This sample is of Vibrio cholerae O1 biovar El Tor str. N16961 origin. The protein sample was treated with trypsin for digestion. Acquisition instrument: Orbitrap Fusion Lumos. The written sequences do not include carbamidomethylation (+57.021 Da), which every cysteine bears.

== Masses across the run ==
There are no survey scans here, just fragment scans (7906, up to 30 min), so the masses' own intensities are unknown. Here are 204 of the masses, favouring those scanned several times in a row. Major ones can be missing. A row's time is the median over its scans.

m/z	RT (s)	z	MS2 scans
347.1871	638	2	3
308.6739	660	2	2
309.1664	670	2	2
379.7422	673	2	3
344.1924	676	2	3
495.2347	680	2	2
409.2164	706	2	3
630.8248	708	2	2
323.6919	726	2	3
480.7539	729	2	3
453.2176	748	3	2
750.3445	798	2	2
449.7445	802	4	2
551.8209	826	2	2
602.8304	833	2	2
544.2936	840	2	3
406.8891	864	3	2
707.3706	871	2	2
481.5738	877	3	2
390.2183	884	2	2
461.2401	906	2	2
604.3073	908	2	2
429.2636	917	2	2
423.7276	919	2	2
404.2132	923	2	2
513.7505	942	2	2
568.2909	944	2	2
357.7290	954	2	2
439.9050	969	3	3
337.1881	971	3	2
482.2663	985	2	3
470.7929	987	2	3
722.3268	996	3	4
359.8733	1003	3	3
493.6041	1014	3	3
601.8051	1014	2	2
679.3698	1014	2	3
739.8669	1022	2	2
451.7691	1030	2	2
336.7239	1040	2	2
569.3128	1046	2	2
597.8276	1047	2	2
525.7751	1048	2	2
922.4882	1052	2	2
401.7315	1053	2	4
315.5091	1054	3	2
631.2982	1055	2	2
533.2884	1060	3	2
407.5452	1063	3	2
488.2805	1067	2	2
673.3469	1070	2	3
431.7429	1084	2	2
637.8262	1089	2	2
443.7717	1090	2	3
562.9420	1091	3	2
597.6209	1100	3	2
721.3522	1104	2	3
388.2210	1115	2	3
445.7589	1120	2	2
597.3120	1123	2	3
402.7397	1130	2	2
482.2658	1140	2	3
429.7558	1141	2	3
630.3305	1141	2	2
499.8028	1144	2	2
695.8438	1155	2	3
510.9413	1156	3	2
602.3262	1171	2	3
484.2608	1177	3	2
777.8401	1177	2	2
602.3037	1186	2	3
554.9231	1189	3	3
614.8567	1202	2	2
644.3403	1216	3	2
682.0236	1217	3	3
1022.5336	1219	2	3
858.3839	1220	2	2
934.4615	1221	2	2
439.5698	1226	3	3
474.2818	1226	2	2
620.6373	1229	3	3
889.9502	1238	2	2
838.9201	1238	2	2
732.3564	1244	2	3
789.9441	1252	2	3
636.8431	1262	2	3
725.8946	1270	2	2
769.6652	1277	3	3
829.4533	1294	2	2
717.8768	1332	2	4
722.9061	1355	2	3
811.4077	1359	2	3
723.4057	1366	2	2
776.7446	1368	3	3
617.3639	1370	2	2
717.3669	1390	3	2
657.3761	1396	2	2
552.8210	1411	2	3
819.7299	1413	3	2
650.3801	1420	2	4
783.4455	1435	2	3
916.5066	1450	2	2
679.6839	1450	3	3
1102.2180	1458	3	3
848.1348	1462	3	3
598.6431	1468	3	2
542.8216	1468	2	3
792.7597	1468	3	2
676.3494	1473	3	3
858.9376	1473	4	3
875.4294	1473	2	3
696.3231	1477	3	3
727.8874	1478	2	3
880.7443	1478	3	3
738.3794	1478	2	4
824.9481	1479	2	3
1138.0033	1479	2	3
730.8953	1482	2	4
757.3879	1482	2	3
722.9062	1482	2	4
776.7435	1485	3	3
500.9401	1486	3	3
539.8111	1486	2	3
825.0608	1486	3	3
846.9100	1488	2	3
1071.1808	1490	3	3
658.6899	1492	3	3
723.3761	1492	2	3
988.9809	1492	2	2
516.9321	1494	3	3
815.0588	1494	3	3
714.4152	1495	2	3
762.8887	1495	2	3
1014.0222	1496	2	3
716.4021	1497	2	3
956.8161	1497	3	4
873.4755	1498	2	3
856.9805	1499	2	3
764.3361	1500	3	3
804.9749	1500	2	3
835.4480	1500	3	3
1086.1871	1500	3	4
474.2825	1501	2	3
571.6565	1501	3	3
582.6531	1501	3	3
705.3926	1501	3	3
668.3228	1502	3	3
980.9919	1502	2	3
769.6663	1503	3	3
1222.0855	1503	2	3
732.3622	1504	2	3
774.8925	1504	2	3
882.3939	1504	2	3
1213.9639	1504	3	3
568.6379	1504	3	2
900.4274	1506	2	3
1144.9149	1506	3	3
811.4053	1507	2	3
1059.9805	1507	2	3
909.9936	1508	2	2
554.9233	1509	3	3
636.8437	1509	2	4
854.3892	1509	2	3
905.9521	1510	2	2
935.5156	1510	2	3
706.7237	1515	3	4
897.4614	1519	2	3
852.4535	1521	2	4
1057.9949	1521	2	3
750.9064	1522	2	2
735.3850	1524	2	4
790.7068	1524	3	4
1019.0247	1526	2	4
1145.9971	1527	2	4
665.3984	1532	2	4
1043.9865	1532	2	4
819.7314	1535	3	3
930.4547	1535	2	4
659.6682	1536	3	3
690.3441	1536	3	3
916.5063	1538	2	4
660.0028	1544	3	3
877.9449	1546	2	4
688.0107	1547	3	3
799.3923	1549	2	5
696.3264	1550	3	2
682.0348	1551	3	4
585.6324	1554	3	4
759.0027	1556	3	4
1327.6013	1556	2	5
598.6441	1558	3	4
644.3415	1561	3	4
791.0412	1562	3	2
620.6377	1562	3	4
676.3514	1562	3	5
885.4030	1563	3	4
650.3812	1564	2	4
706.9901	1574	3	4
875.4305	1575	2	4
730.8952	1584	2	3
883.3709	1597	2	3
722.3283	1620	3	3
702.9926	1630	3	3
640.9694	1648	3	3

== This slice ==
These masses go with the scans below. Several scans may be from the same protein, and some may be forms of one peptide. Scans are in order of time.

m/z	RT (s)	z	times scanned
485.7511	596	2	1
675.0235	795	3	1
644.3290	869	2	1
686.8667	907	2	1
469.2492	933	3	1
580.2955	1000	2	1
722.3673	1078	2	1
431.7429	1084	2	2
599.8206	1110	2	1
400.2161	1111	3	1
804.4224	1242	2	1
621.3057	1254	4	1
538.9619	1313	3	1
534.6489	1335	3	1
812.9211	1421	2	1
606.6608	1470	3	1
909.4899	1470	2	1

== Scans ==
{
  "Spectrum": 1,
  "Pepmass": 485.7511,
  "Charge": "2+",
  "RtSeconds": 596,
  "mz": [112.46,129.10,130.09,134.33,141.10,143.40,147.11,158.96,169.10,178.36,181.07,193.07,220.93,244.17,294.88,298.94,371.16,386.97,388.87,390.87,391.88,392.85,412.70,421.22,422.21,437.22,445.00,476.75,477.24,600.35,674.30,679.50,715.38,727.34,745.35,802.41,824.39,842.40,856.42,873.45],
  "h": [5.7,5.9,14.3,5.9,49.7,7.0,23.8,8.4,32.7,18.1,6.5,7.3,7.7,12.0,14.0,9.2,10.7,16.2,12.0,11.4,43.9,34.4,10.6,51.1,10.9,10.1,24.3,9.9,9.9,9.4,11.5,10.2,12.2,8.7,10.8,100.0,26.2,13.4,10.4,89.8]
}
Interpretation: PASDRPAEK (prob. 0.99)
Peak assignments: y1 at 147.11 | y5 at 600.35 | y6 at 715.38 | y7 at 802.41 | y8 at 873.45 | y8^2+ at 437.22 | b2 at 169.10 | b4 at 371.16 | b8 at 824.39 | b8^2+ at 412.70 | y1-H2O at 129.10 | y1-NH3 at 130.09 | y8-NH3 at 856.42 | a2 at 141.10 | precursor-H2O^2+ at 476.75 | precursor-NH3^2+ at 477.24

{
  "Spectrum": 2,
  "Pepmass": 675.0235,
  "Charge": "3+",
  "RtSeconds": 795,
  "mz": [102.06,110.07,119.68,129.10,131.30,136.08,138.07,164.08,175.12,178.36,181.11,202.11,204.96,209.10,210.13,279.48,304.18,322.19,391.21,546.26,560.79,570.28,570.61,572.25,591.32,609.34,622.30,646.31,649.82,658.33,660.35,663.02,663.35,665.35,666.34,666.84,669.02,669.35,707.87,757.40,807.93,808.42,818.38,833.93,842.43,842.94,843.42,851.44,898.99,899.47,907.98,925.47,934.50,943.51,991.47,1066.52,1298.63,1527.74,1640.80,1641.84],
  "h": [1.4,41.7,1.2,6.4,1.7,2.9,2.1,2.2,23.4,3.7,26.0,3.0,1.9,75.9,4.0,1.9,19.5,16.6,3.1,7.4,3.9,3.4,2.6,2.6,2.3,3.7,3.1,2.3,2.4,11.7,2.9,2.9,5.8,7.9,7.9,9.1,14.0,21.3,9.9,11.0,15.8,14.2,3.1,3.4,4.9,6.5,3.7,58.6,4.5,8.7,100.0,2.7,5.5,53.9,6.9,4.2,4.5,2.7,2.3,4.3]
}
Interpretation: HAISTVVPARPVSHHSGDR (prob. 0.99)
Peak assignments: y1 at 175.12 | y9 at 991.47 | y12^2+ at 658.33 | y13^2+ at 707.87 | y14^2+ at 757.40 | y15^2+ at 807.93 | y16^2+ at 851.44 | y17^2+ at 907.98 | y18^2+ at 943.51 | b2 at 209.10 | b3 at 322.19 | b6 at 609.34 | y12-NH3 at 1298.63 | y12-NH3^2+ at 649.82 | y16-H2O^2+ at 842.43 | y16-NH3^2+ at 842.94 | y17-H2O^2+ at 898.99 | y17-NH3^2+ at 899.47 | y18-H2O^2+ at 934.50 | b3-H2O at 304.18 | b4-H2O at 391.21 | b6-H2O at 591.32 | a2 at 181.11 | precursor-H2O^3+ at 669.02 | precursor-NH3^3+ at 669.35 | Imm-H at 110.07

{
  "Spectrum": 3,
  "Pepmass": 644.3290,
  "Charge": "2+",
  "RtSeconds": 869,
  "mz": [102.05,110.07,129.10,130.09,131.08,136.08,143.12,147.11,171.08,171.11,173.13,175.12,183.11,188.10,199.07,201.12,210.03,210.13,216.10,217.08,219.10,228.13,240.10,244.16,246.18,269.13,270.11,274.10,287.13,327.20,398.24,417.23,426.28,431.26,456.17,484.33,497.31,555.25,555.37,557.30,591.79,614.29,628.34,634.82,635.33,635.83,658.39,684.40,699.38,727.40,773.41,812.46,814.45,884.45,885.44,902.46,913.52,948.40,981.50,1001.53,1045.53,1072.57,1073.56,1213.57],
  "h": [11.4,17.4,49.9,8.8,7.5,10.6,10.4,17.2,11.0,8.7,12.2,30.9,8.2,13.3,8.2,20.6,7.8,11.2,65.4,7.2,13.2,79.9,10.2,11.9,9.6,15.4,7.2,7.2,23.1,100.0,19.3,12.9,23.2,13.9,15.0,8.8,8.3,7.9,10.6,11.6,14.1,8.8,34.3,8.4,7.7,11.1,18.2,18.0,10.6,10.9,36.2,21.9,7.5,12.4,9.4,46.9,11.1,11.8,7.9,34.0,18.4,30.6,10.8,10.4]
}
Interpretation: SADTTQEAPLVR (prob. 0.90)
Peak assignments: y1 at 175.12 | y4 at 484.33 | y5 at 555.37 | y6 at 684.40 | y7 at 812.46 | y8 at 913.52 | b3 at 274.10 | a2 at 131.08 | precursor-H2O^2+ at 635.33 | precursor-NH3^2+ at 635.83 | Imm-E at 102.05

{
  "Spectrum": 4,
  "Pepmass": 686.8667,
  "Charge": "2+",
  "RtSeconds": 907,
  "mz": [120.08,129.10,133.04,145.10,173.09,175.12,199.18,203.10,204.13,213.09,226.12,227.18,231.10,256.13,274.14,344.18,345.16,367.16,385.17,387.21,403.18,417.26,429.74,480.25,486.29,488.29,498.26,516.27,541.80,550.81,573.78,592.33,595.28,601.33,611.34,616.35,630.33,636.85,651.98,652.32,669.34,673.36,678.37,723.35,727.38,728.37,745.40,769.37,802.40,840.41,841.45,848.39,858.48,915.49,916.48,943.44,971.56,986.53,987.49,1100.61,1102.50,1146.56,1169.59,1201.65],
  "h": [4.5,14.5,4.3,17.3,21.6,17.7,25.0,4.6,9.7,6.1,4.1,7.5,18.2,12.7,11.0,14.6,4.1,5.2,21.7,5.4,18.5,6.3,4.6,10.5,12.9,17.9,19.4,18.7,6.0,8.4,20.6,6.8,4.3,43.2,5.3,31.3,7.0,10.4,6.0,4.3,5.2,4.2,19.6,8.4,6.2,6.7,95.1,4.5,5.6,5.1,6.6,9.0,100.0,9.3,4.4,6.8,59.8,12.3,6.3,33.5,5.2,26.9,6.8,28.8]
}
Interpretation: LICAIERPTDGK (prob. 0.99)
Peak assignments: y2 at 204.13 | y6 at 673.36 | y7 at 802.40 | y8 at 915.49 | y9 at 986.53 | y10 at 1146.56 | y10^2+ at 573.78 | y11^2+ at 630.33 | b2 at 227.18 | b3 at 387.21 | b10 at 1169.59 | y1-H2O at 129.10 | y4-NH3 at 403.18 | a2 at 199.18 | Imm-C(cam) at 133.04
Another precursor seems to contribute: TATELIEQANKR, charge 2, m/z 687.37; its peaks: b2 at 173.09 | y1 at 175.12 | b3 at 274.14 | y3 at 417.26 | y4 at 488.29 | b5 at 516.27 | y5 at 616.35 | y6 at 745.40 | y7 at 858.48 | y8 at 971.56 | y9 at 1100.61 | y10 at 1201.65

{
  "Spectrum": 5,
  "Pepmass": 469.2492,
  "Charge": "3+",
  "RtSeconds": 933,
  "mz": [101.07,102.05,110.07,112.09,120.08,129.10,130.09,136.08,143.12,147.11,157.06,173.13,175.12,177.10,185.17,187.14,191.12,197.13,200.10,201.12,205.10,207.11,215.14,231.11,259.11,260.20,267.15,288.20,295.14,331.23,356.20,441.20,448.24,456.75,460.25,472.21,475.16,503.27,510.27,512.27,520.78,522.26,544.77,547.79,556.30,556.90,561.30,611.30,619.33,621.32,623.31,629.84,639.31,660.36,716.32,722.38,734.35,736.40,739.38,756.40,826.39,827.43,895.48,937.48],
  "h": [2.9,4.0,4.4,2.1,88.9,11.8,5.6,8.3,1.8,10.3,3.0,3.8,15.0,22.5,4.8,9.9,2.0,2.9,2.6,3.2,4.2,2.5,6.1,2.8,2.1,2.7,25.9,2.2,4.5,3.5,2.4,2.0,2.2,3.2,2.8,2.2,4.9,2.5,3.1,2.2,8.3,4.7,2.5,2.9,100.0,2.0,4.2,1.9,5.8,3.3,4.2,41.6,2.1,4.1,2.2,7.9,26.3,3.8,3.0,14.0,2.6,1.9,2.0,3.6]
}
Interpretation: FFAQRPQVQER (prob. 0.99)
Peak assignments: y1 at 175.12 | y6 at 756.40 | y7^2+ at 456.75 | y8^2+ at 520.78 | y9^2+ at 556.30 | y10^2+ at 629.84 | b2 at 295.14 | y6-NH3 at 739.38 | y7-NH3 at 895.48 | y7-NH3^2+ at 448.24 | y8-NH3^2+ at 512.27 | y9-NH3^2+ at 547.79 | y10-NH3^2+ at 621.32 | a2 at 267.15 | internal AQ at 200.10 | internal AQR at 356.20 | Imm-Q at 101.07 | Imm-E at 102.05 | Imm-R-NH3 at 112.09 | Imm-F at 120.08

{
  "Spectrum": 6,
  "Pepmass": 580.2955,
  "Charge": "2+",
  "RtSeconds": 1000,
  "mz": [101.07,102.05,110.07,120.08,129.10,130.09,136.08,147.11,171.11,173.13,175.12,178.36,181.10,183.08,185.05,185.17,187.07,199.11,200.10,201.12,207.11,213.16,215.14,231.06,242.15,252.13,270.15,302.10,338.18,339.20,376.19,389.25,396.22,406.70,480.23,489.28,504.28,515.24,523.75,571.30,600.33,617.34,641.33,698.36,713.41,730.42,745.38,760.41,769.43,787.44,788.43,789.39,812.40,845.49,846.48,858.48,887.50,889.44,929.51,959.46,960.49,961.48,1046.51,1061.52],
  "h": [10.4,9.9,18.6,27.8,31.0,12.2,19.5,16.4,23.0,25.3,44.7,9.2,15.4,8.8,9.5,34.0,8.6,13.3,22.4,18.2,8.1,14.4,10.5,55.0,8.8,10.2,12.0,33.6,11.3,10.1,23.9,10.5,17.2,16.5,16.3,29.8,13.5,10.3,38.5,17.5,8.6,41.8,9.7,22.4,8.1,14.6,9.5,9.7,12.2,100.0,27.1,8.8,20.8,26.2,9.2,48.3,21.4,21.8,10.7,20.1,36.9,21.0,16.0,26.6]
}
Interpretation: ISFNGHDITR (prob. 0.99)
Peak assignments: y1 at 175.12 | y3 at 389.25 | y4 at 504.28 | y5 at 641.33 | y6 at 698.36 | y7 at 812.40 | y7^2+ at 406.70 | y8 at 959.46 | y8^2+ at 480.23 | y9 at 1046.51 | y9^2+ at 523.75 | b2 at 201.12 | y9-NH3^2+ at 515.24 | a2 at 173.13 | precursor-H2O^2+ at 571.30 | Imm-H at 110.07 | Imm-F at 120.08

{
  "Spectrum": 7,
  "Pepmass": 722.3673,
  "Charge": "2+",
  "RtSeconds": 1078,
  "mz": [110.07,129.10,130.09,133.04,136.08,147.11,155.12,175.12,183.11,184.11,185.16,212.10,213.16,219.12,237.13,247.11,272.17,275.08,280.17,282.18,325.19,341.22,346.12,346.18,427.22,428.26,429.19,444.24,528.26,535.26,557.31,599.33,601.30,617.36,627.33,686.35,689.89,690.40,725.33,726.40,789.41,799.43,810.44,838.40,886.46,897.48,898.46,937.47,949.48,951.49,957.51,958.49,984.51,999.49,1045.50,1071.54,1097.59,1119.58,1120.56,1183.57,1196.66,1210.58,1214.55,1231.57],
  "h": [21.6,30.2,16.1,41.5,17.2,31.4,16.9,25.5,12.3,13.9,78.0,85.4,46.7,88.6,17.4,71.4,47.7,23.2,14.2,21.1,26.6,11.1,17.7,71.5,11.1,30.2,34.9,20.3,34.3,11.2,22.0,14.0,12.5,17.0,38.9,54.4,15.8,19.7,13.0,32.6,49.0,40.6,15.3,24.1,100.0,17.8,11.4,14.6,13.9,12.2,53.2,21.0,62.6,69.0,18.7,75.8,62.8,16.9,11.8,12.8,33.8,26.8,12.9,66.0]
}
Interpretation: VLCNASIEEGVPR (prob. 0.99)
Peak assignments: y1 at 175.12 | y2 at 272.17 | y4 at 428.26 | y5 at 557.31 | y6 at 686.35 | y7 at 799.43 | y8 at 886.46 | y9 at 957.51 | y10 at 1071.54 | y11 at 1231.57 | b2 at 213.16 | y11-NH3 at 1214.55 | a2 at 185.16 | internal CNA at 346.12 | Imm-C(cam) at 133.04
Another precursor seems to contribute: M[Oxidation]VVLSSHDLNAIK, charge 2, m/z 721.89; its peaks: y1 at 147.11 | b2 at 247.11 | b3 at 346.18 | y8 at 897.48 | y9 at 984.51 | y10 at 1097.59 | y11 at 1196.66

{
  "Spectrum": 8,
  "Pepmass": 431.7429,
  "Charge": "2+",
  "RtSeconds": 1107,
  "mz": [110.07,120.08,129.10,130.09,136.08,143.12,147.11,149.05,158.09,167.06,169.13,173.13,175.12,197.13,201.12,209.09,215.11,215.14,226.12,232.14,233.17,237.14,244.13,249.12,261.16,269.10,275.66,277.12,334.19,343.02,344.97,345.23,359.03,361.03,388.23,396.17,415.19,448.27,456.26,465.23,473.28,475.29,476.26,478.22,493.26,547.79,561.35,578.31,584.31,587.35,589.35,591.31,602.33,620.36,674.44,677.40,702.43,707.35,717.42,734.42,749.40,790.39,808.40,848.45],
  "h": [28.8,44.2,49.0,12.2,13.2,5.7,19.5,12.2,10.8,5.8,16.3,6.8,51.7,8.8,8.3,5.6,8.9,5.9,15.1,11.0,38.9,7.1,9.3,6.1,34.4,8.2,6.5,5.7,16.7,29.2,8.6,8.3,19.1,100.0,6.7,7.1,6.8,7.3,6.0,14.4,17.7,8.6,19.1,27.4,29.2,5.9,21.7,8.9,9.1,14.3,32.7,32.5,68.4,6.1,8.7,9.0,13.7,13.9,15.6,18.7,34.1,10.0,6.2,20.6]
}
Interpretation: LFEQLGR (prob. 0.99)
Peak assignments: y1 at 175.12 | y2 at 232.14 | y3 at 345.23 | y4 at 473.28 | y5 at 602.33 | y6 at 749.40 | b2 at 261.16 | y1-NH3 at 158.09 | y2-NH3 at 215.11 | y4-NH3 at 456.26 | y5-H2O at 584.31 | a2 at 233.17 | Imm-F at 120.08
Another precursor seems to contribute: IPVHMIETINK, charge 3, m/z 432.24; its peaks: y1 at 147.11 | y4 at 475.29 | b5 at 578.31 | y6 at 717.42 | y7 at 848.45

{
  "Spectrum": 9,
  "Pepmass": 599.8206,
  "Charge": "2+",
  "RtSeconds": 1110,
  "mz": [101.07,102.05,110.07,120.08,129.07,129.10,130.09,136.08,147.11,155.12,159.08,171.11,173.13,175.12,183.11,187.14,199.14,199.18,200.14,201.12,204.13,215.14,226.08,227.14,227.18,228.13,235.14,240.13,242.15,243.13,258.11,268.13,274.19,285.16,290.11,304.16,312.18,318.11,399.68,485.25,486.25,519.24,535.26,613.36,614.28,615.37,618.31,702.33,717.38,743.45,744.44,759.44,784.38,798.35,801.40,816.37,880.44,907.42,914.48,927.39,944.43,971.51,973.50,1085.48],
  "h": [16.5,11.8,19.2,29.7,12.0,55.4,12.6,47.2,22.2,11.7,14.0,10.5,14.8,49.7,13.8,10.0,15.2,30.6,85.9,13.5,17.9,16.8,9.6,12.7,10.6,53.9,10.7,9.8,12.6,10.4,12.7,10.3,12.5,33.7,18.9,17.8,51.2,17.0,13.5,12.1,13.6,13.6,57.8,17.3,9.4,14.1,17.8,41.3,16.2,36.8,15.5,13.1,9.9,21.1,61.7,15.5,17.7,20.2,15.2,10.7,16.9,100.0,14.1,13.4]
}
Interpretation: NIGIVFQDHR (prob. 0.99)
Peak assignments: y1 at 175.12 | y2 at 312.18 | y5 at 702.33 | y6 at 801.40 | y7 at 914.48 | y8 at 971.51 | y8^2+ at 486.25 | b2 at 228.13 | b3 at 285.16 | y6-NH3 at 784.38 | b3-NH3 at 268.13 | a2 at 200.14 | Imm-Q at 101.07 | Imm-H at 110.07 | Imm-F at 120.08

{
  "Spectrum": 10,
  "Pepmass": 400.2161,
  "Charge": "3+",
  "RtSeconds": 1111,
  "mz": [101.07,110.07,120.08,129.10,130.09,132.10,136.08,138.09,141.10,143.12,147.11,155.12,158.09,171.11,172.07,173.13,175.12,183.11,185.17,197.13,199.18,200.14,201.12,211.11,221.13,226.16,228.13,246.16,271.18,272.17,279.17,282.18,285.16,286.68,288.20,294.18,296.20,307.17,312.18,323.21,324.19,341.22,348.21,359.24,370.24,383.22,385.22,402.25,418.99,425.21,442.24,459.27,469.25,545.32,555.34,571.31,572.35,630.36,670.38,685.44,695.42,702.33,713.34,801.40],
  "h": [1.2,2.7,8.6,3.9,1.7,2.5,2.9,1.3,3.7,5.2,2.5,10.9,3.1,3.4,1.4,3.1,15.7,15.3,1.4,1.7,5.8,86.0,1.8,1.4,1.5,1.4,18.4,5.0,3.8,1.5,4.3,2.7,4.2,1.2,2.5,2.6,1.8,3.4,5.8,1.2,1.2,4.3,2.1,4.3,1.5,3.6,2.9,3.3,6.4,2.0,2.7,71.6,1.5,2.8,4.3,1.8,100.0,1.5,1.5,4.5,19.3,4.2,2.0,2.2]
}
The same neutral mass as scan 9, in a different charge state and at about the same time. Shared peaks include scan 9's b2, b3, y1, y2, y5 and y6.
Interpretation: NIGIVFQDHR (prob. 0.99)
Peak assignments: y1 at 175.12 | y2 at 312.18 | y5 at 702.33 | y6 at 801.40 | b2 at 228.13 | b3 at 285.16 | y1-NH3 at 158.09 | b2-NH3 at 211.11 | a2 at 200.14 | Imm-Q at 101.07 | Imm-H at 110.07 | Imm-F at 120.08
Another precursor seems to contribute: NLIGNLR, charge 2, m/z 400.24; its peaks: y2 at 288.20 | b3 at 341.22 | y3 at 402.25 | y4 at 459.27 | y5 at 572.35 | y6 at 685.44

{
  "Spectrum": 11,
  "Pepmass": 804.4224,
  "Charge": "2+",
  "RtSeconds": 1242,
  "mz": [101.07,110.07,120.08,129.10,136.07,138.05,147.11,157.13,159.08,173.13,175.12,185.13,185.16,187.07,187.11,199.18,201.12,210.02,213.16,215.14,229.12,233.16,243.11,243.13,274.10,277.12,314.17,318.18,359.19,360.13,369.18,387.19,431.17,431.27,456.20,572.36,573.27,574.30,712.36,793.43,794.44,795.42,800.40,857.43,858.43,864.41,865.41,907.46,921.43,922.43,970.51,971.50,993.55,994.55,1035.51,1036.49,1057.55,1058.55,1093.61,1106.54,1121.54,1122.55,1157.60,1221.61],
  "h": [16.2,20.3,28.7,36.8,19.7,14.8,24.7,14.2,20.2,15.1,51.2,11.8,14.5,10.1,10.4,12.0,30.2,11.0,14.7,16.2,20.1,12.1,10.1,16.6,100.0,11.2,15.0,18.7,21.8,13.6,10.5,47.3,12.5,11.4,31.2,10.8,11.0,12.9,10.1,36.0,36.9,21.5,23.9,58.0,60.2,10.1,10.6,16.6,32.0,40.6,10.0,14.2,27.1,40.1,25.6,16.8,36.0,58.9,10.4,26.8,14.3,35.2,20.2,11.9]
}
Interpretation: LFGAIAQYQNQAQR (prob. 0.60); else ADTVREARAEAYVR as its M+1 isotope (prob. 0.05); else other (prob. 0.35)
Peak assignments (best match): y1 at 175.12 | y8 at 1035.51 | y9 at 1106.54 | b3 at 318.18 | a2 at 233.16 | precursor-H2O^2+ at 795.42 | Imm-Q at 101.07 | Imm-F at 120.08 | Imm-Y at 136.07

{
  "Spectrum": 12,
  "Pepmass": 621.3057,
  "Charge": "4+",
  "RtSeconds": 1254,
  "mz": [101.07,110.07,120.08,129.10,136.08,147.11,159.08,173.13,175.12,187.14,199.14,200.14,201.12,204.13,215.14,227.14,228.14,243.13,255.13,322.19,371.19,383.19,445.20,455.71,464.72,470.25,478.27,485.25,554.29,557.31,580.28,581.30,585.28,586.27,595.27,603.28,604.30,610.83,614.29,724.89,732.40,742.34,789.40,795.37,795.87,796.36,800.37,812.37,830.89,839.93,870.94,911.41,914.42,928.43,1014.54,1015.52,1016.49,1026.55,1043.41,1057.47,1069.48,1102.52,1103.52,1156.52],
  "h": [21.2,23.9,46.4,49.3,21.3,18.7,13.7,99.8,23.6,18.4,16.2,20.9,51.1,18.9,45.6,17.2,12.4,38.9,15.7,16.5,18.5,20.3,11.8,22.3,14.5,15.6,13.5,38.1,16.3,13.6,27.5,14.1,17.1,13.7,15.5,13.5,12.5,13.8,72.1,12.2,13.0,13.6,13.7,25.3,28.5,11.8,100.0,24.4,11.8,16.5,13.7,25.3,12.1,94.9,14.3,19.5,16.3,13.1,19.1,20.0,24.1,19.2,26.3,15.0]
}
Interpretation: GKEQHISIPAHQIDADFFEDGK (prob. 0.90)
Peak assignments: y1 at 147.11 | y2 at 204.13 | y5 at 595.27 | y6 at 742.34 | y10 at 1156.52 | y14^2+ at 795.37 | b5 at 580.28 | b16^2+ at 870.94 | y1-H2O at 129.10 | Imm-Q at 101.07 | Imm-H at 110.07 | Imm-F at 120.08 | y14^2+ M+1 at 795.87

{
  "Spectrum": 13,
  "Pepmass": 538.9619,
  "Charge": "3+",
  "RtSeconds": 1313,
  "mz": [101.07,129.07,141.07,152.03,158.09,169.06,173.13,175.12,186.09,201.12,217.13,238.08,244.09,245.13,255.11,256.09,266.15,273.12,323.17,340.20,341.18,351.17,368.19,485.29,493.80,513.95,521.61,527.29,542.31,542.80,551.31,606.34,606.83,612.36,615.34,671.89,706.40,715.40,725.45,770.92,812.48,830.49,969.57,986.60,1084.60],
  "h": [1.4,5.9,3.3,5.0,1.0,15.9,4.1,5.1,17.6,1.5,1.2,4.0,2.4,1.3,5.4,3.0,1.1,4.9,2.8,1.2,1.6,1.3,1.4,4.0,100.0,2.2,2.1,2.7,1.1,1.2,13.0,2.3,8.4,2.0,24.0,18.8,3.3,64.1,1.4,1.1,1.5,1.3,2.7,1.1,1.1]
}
Interpretation: GQSLQDPFLNALRR (prob. 0.90)
Peak assignments: y1 at 175.12 | y8 at 986.60 | y8^2+ at 493.80 | y9^2+ at 551.31 | y10^2+ at 615.34 | y11^2+ at 671.89 | y12^2+ at 715.40 | b2 at 186.09 | b3 at 273.12 | y5-NH3 at 612.36 | y6-NH3 at 725.45 | y8-NH3 at 969.57 | y8-NH3^2+ at 485.29 | y9-NH3 at 1084.60 | y9-H2O^2+ at 542.31 | y9-NH3^2+ at 542.80 | y10-H2O^2+ at 606.34 | y10-NH3^2+ at 606.83 | y12-H2O^2+ at 706.40 | y13-NH3^2+ at 770.92 | b2-NH3 at 169.06 | b3-H2O at 255.11 | b3-NH3 at 256.09 | b4-H2O at 368.19 | a2 at 158.09 | internal SL-CO at 173.13 | internal SL at 201.12 | internal PF-CO at 217.13 | internal QD at 244.09 | internal PF at 245.13 | Imm-Q at 101.07

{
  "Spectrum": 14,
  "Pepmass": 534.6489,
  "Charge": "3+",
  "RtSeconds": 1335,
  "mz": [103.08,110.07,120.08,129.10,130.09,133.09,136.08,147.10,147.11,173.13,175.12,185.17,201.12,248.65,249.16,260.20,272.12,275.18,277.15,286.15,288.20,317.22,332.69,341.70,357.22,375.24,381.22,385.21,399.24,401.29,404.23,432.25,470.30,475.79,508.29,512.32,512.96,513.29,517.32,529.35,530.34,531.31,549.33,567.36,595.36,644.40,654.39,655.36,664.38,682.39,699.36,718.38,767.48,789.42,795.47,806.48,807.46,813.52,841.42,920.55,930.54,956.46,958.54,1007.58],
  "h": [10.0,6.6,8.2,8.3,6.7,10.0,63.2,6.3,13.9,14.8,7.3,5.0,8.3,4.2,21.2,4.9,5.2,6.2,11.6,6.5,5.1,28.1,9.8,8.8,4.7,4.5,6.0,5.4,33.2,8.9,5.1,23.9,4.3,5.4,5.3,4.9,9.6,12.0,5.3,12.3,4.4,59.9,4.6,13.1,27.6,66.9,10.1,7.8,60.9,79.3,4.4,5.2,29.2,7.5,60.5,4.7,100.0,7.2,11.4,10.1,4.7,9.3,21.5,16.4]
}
Interpretation: ERIPVSIYLVN[Deamidated]GIK (prob. 0.99)
Peak assignments: y1 at 147.11 | y2 at 260.20 | y3 at 317.22 | y4 at 432.25 | y5 at 531.31 | y6 at 644.40 | y7 at 807.46 | y7^2+ at 404.23 | y8 at 920.55 | y9 at 1007.58 | b2 at 286.15 | b3 at 399.24 | b4^2+ at 248.65 | b5 at 595.36 | b6 at 682.39 | b6^2+ at 341.70 | b7 at 795.47 | b8 at 958.54 | y1-H2O at 129.10 | y1-NH3 at 130.09 | b3-H2O at 381.22 | b6-H2O at 664.38 | b6-H2O^2+ at 332.69 | a5 at 567.36 | a6 at 654.39 | a7 at 767.48 | a8 at 930.54 | internal SI-CO at 173.13 | internal SI at 201.12 | internal IY-CO at 249.16 | internal VN[Deamidated]G at 272.12 | internal IY at 277.15 | internal LVN[Deamidated]G at 385.21 | Imm-Y at 136.08

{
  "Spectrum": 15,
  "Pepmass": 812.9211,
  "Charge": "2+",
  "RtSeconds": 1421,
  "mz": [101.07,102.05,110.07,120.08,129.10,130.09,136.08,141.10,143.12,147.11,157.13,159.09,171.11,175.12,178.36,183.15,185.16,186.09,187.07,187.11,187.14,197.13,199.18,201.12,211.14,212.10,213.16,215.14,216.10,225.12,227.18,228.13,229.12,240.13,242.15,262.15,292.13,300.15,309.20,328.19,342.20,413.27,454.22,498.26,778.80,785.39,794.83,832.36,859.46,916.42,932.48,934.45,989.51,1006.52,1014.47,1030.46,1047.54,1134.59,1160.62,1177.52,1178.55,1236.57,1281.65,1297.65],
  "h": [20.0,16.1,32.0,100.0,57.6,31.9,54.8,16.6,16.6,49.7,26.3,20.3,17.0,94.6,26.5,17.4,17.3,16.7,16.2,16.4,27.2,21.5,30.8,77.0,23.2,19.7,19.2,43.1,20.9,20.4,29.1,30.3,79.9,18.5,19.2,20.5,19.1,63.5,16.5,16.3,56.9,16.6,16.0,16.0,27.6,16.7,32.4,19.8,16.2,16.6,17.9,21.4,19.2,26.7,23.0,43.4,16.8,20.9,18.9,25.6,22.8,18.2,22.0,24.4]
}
Interpretation: DLVYQFQQVIESR (prob. 0.99)
Peak assignments: y1 at 175.12 | y2 at 262.15 | y7 at 859.46 | y8 at 1006.52 | y9 at 1134.59 | y10 at 1297.65 | b2 at 229.12 | b3 at 328.19 | y8-NH3 at 989.51 | a2 at 201.12 | internal VIE at 342.20 | Imm-Q at 101.07 | Imm-E at 102.05 | Imm-F at 120.08 | Imm-Y at 136.08

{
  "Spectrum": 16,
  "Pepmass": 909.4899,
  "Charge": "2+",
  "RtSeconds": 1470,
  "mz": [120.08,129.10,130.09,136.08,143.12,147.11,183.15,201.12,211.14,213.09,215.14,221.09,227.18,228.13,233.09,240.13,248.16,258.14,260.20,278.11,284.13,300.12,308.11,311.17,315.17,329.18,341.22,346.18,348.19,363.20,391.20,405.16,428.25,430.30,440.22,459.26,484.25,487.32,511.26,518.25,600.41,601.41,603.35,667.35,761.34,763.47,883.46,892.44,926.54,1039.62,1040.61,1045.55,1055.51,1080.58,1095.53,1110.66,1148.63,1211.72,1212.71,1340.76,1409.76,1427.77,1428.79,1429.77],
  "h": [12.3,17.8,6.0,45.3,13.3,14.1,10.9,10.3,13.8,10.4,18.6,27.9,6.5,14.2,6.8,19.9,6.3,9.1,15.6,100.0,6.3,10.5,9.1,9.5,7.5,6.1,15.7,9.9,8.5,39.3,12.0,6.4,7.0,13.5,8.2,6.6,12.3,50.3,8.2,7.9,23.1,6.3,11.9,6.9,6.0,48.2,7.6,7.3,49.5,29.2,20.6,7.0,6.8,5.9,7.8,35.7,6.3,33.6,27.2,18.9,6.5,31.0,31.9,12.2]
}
Interpretation: YGGLSETALYYIGGIIK (prob. 0.99)
Peak assignments: y1 at 147.11 | y2 at 260.20 | y4 at 430.30 | y5 at 487.32 | y6 at 600.41 | y7 at 763.47 | y8 at 926.54 | y9 at 1039.62 | y10 at 1110.66 | y11 at 1211.72 | y12 at 1340.76 | y13 at 1427.77 | b2 at 221.09 | b3 at 278.11 | b4 at 391.20 | b9 at 892.44 | b10 at 1055.51 | y1-H2O at 129.10 | y1-NH3 at 130.09 | y13-H2O at 1409.76 | b8-H2O at 761.34 | a4 at 363.20 | internal LS at 201.12 | internal II at 227.18 | internal GGL at 228.13 | internal GLS-H2O at 240.13 | internal GLS at 258.14 | internal GGLS at 315.17 | internal IGGI at 341.22 | internal ALY at 348.19 | internal LYY at 440.22 | internal ALYY at 511.26 | Imm-Y at 136.08

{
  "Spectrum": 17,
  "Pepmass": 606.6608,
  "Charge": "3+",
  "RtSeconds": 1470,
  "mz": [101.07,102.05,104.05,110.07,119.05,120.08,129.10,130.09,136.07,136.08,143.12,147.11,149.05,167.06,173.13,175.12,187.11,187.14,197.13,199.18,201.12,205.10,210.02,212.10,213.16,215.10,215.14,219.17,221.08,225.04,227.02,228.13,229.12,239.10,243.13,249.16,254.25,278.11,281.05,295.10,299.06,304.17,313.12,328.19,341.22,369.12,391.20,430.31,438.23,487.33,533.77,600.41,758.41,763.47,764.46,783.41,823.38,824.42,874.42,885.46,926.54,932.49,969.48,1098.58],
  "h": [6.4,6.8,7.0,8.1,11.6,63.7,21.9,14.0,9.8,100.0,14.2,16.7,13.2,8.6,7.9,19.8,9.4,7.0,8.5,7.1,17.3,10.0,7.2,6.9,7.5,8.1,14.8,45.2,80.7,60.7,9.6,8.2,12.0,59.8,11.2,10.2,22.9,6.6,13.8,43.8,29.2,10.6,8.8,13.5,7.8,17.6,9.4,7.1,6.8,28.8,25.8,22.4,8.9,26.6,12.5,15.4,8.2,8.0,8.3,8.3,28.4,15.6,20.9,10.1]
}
The same neutral mass as scan 16, in a different charge state and at about the same time. Recurring here: scan 16's b3, b4, y1, y4, y5, y6, y7 and y8.
Interpretation: YGGLSETALYYIGGIIK (prob. 0.99)
Peak assignments: y1 at 147.11 | y3^2+ at 187.14 | y4 at 430.31 | y5 at 487.33 | y6 at 600.41 | y7 at 763.47 | y8 at 926.54 | b3 at 278.11 | b4 at 391.20 | y1-H2O at 129.10 | y1-NH3 at 130.09 | b9-H2O at 874.42 | internal GGL at 228.13 | internal IGGI at 341.22 | Imm-E at 102.05 | Imm-Y at 136.08

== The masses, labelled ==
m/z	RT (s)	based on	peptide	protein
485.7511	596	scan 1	PASDRPAEK	hfq
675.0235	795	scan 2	HAISTVVPARPVSHHSGDR	hfq
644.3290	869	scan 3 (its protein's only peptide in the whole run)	SADTTQEAPLVR	ribA (rests on one peptide)
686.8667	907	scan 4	LICAIERPTDGK	ftsE
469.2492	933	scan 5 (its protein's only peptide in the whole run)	FFAQRPQVQER	folE (rests on one peptide)
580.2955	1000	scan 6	ISFNGHDITR	ftsE
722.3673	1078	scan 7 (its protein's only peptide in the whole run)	VLCNASIEEGVPR	rph (rests on one peptide)
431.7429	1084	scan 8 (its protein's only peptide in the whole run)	LFEQLGR	DNA transformation protein TfoX (Q9KRC0) (rests on one peptide)
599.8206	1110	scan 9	NIGIVFQDHR	ftsE
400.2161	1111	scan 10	NIGIVFQDHR	ftsE
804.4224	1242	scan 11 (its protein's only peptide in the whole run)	LFGAIAQYQNQAQR (uncertain)	argB, if the peptide is right (rests on one peptide)
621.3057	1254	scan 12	GKEQHISIPAHQIDADFFEDGK	glnAv
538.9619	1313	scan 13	GQSLQDPFLNALRR	hfq
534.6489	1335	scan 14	ERIPVSIYLVN[Deamidated]GIK	hfq
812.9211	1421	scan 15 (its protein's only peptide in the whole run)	DLVYQFQQVIESR	DNA-binding protein H-NS-like N-terminal domain-containing protein (Q9KVR9) (rests on one peptide)
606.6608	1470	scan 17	YGGLSETALYYIGGIIK	glnAv
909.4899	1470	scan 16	YGGLSETALYYIGGIIK	glnAv

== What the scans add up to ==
- Scans 1, 2, 13 and 14: 4 peptides of RNA-binding protein Hfq (hfq, Q9KV11). These scans cover residues 4-31 and 57-84 of its 87 residues.
- Scans 4, 6, 9 and 10: 3 peptides of Cell division ATP-binding protein FtsE (ftsE, Q9KVJ5). These scans cover residues 56-77 and 89-98 of its 233 residues.
- Scans 12, 16 and 17: 2 peptides of Glutamine synthetase (glnAv, Q9KNJ2). These scans cover residues 27-48 and 288-304 of its 469 residues.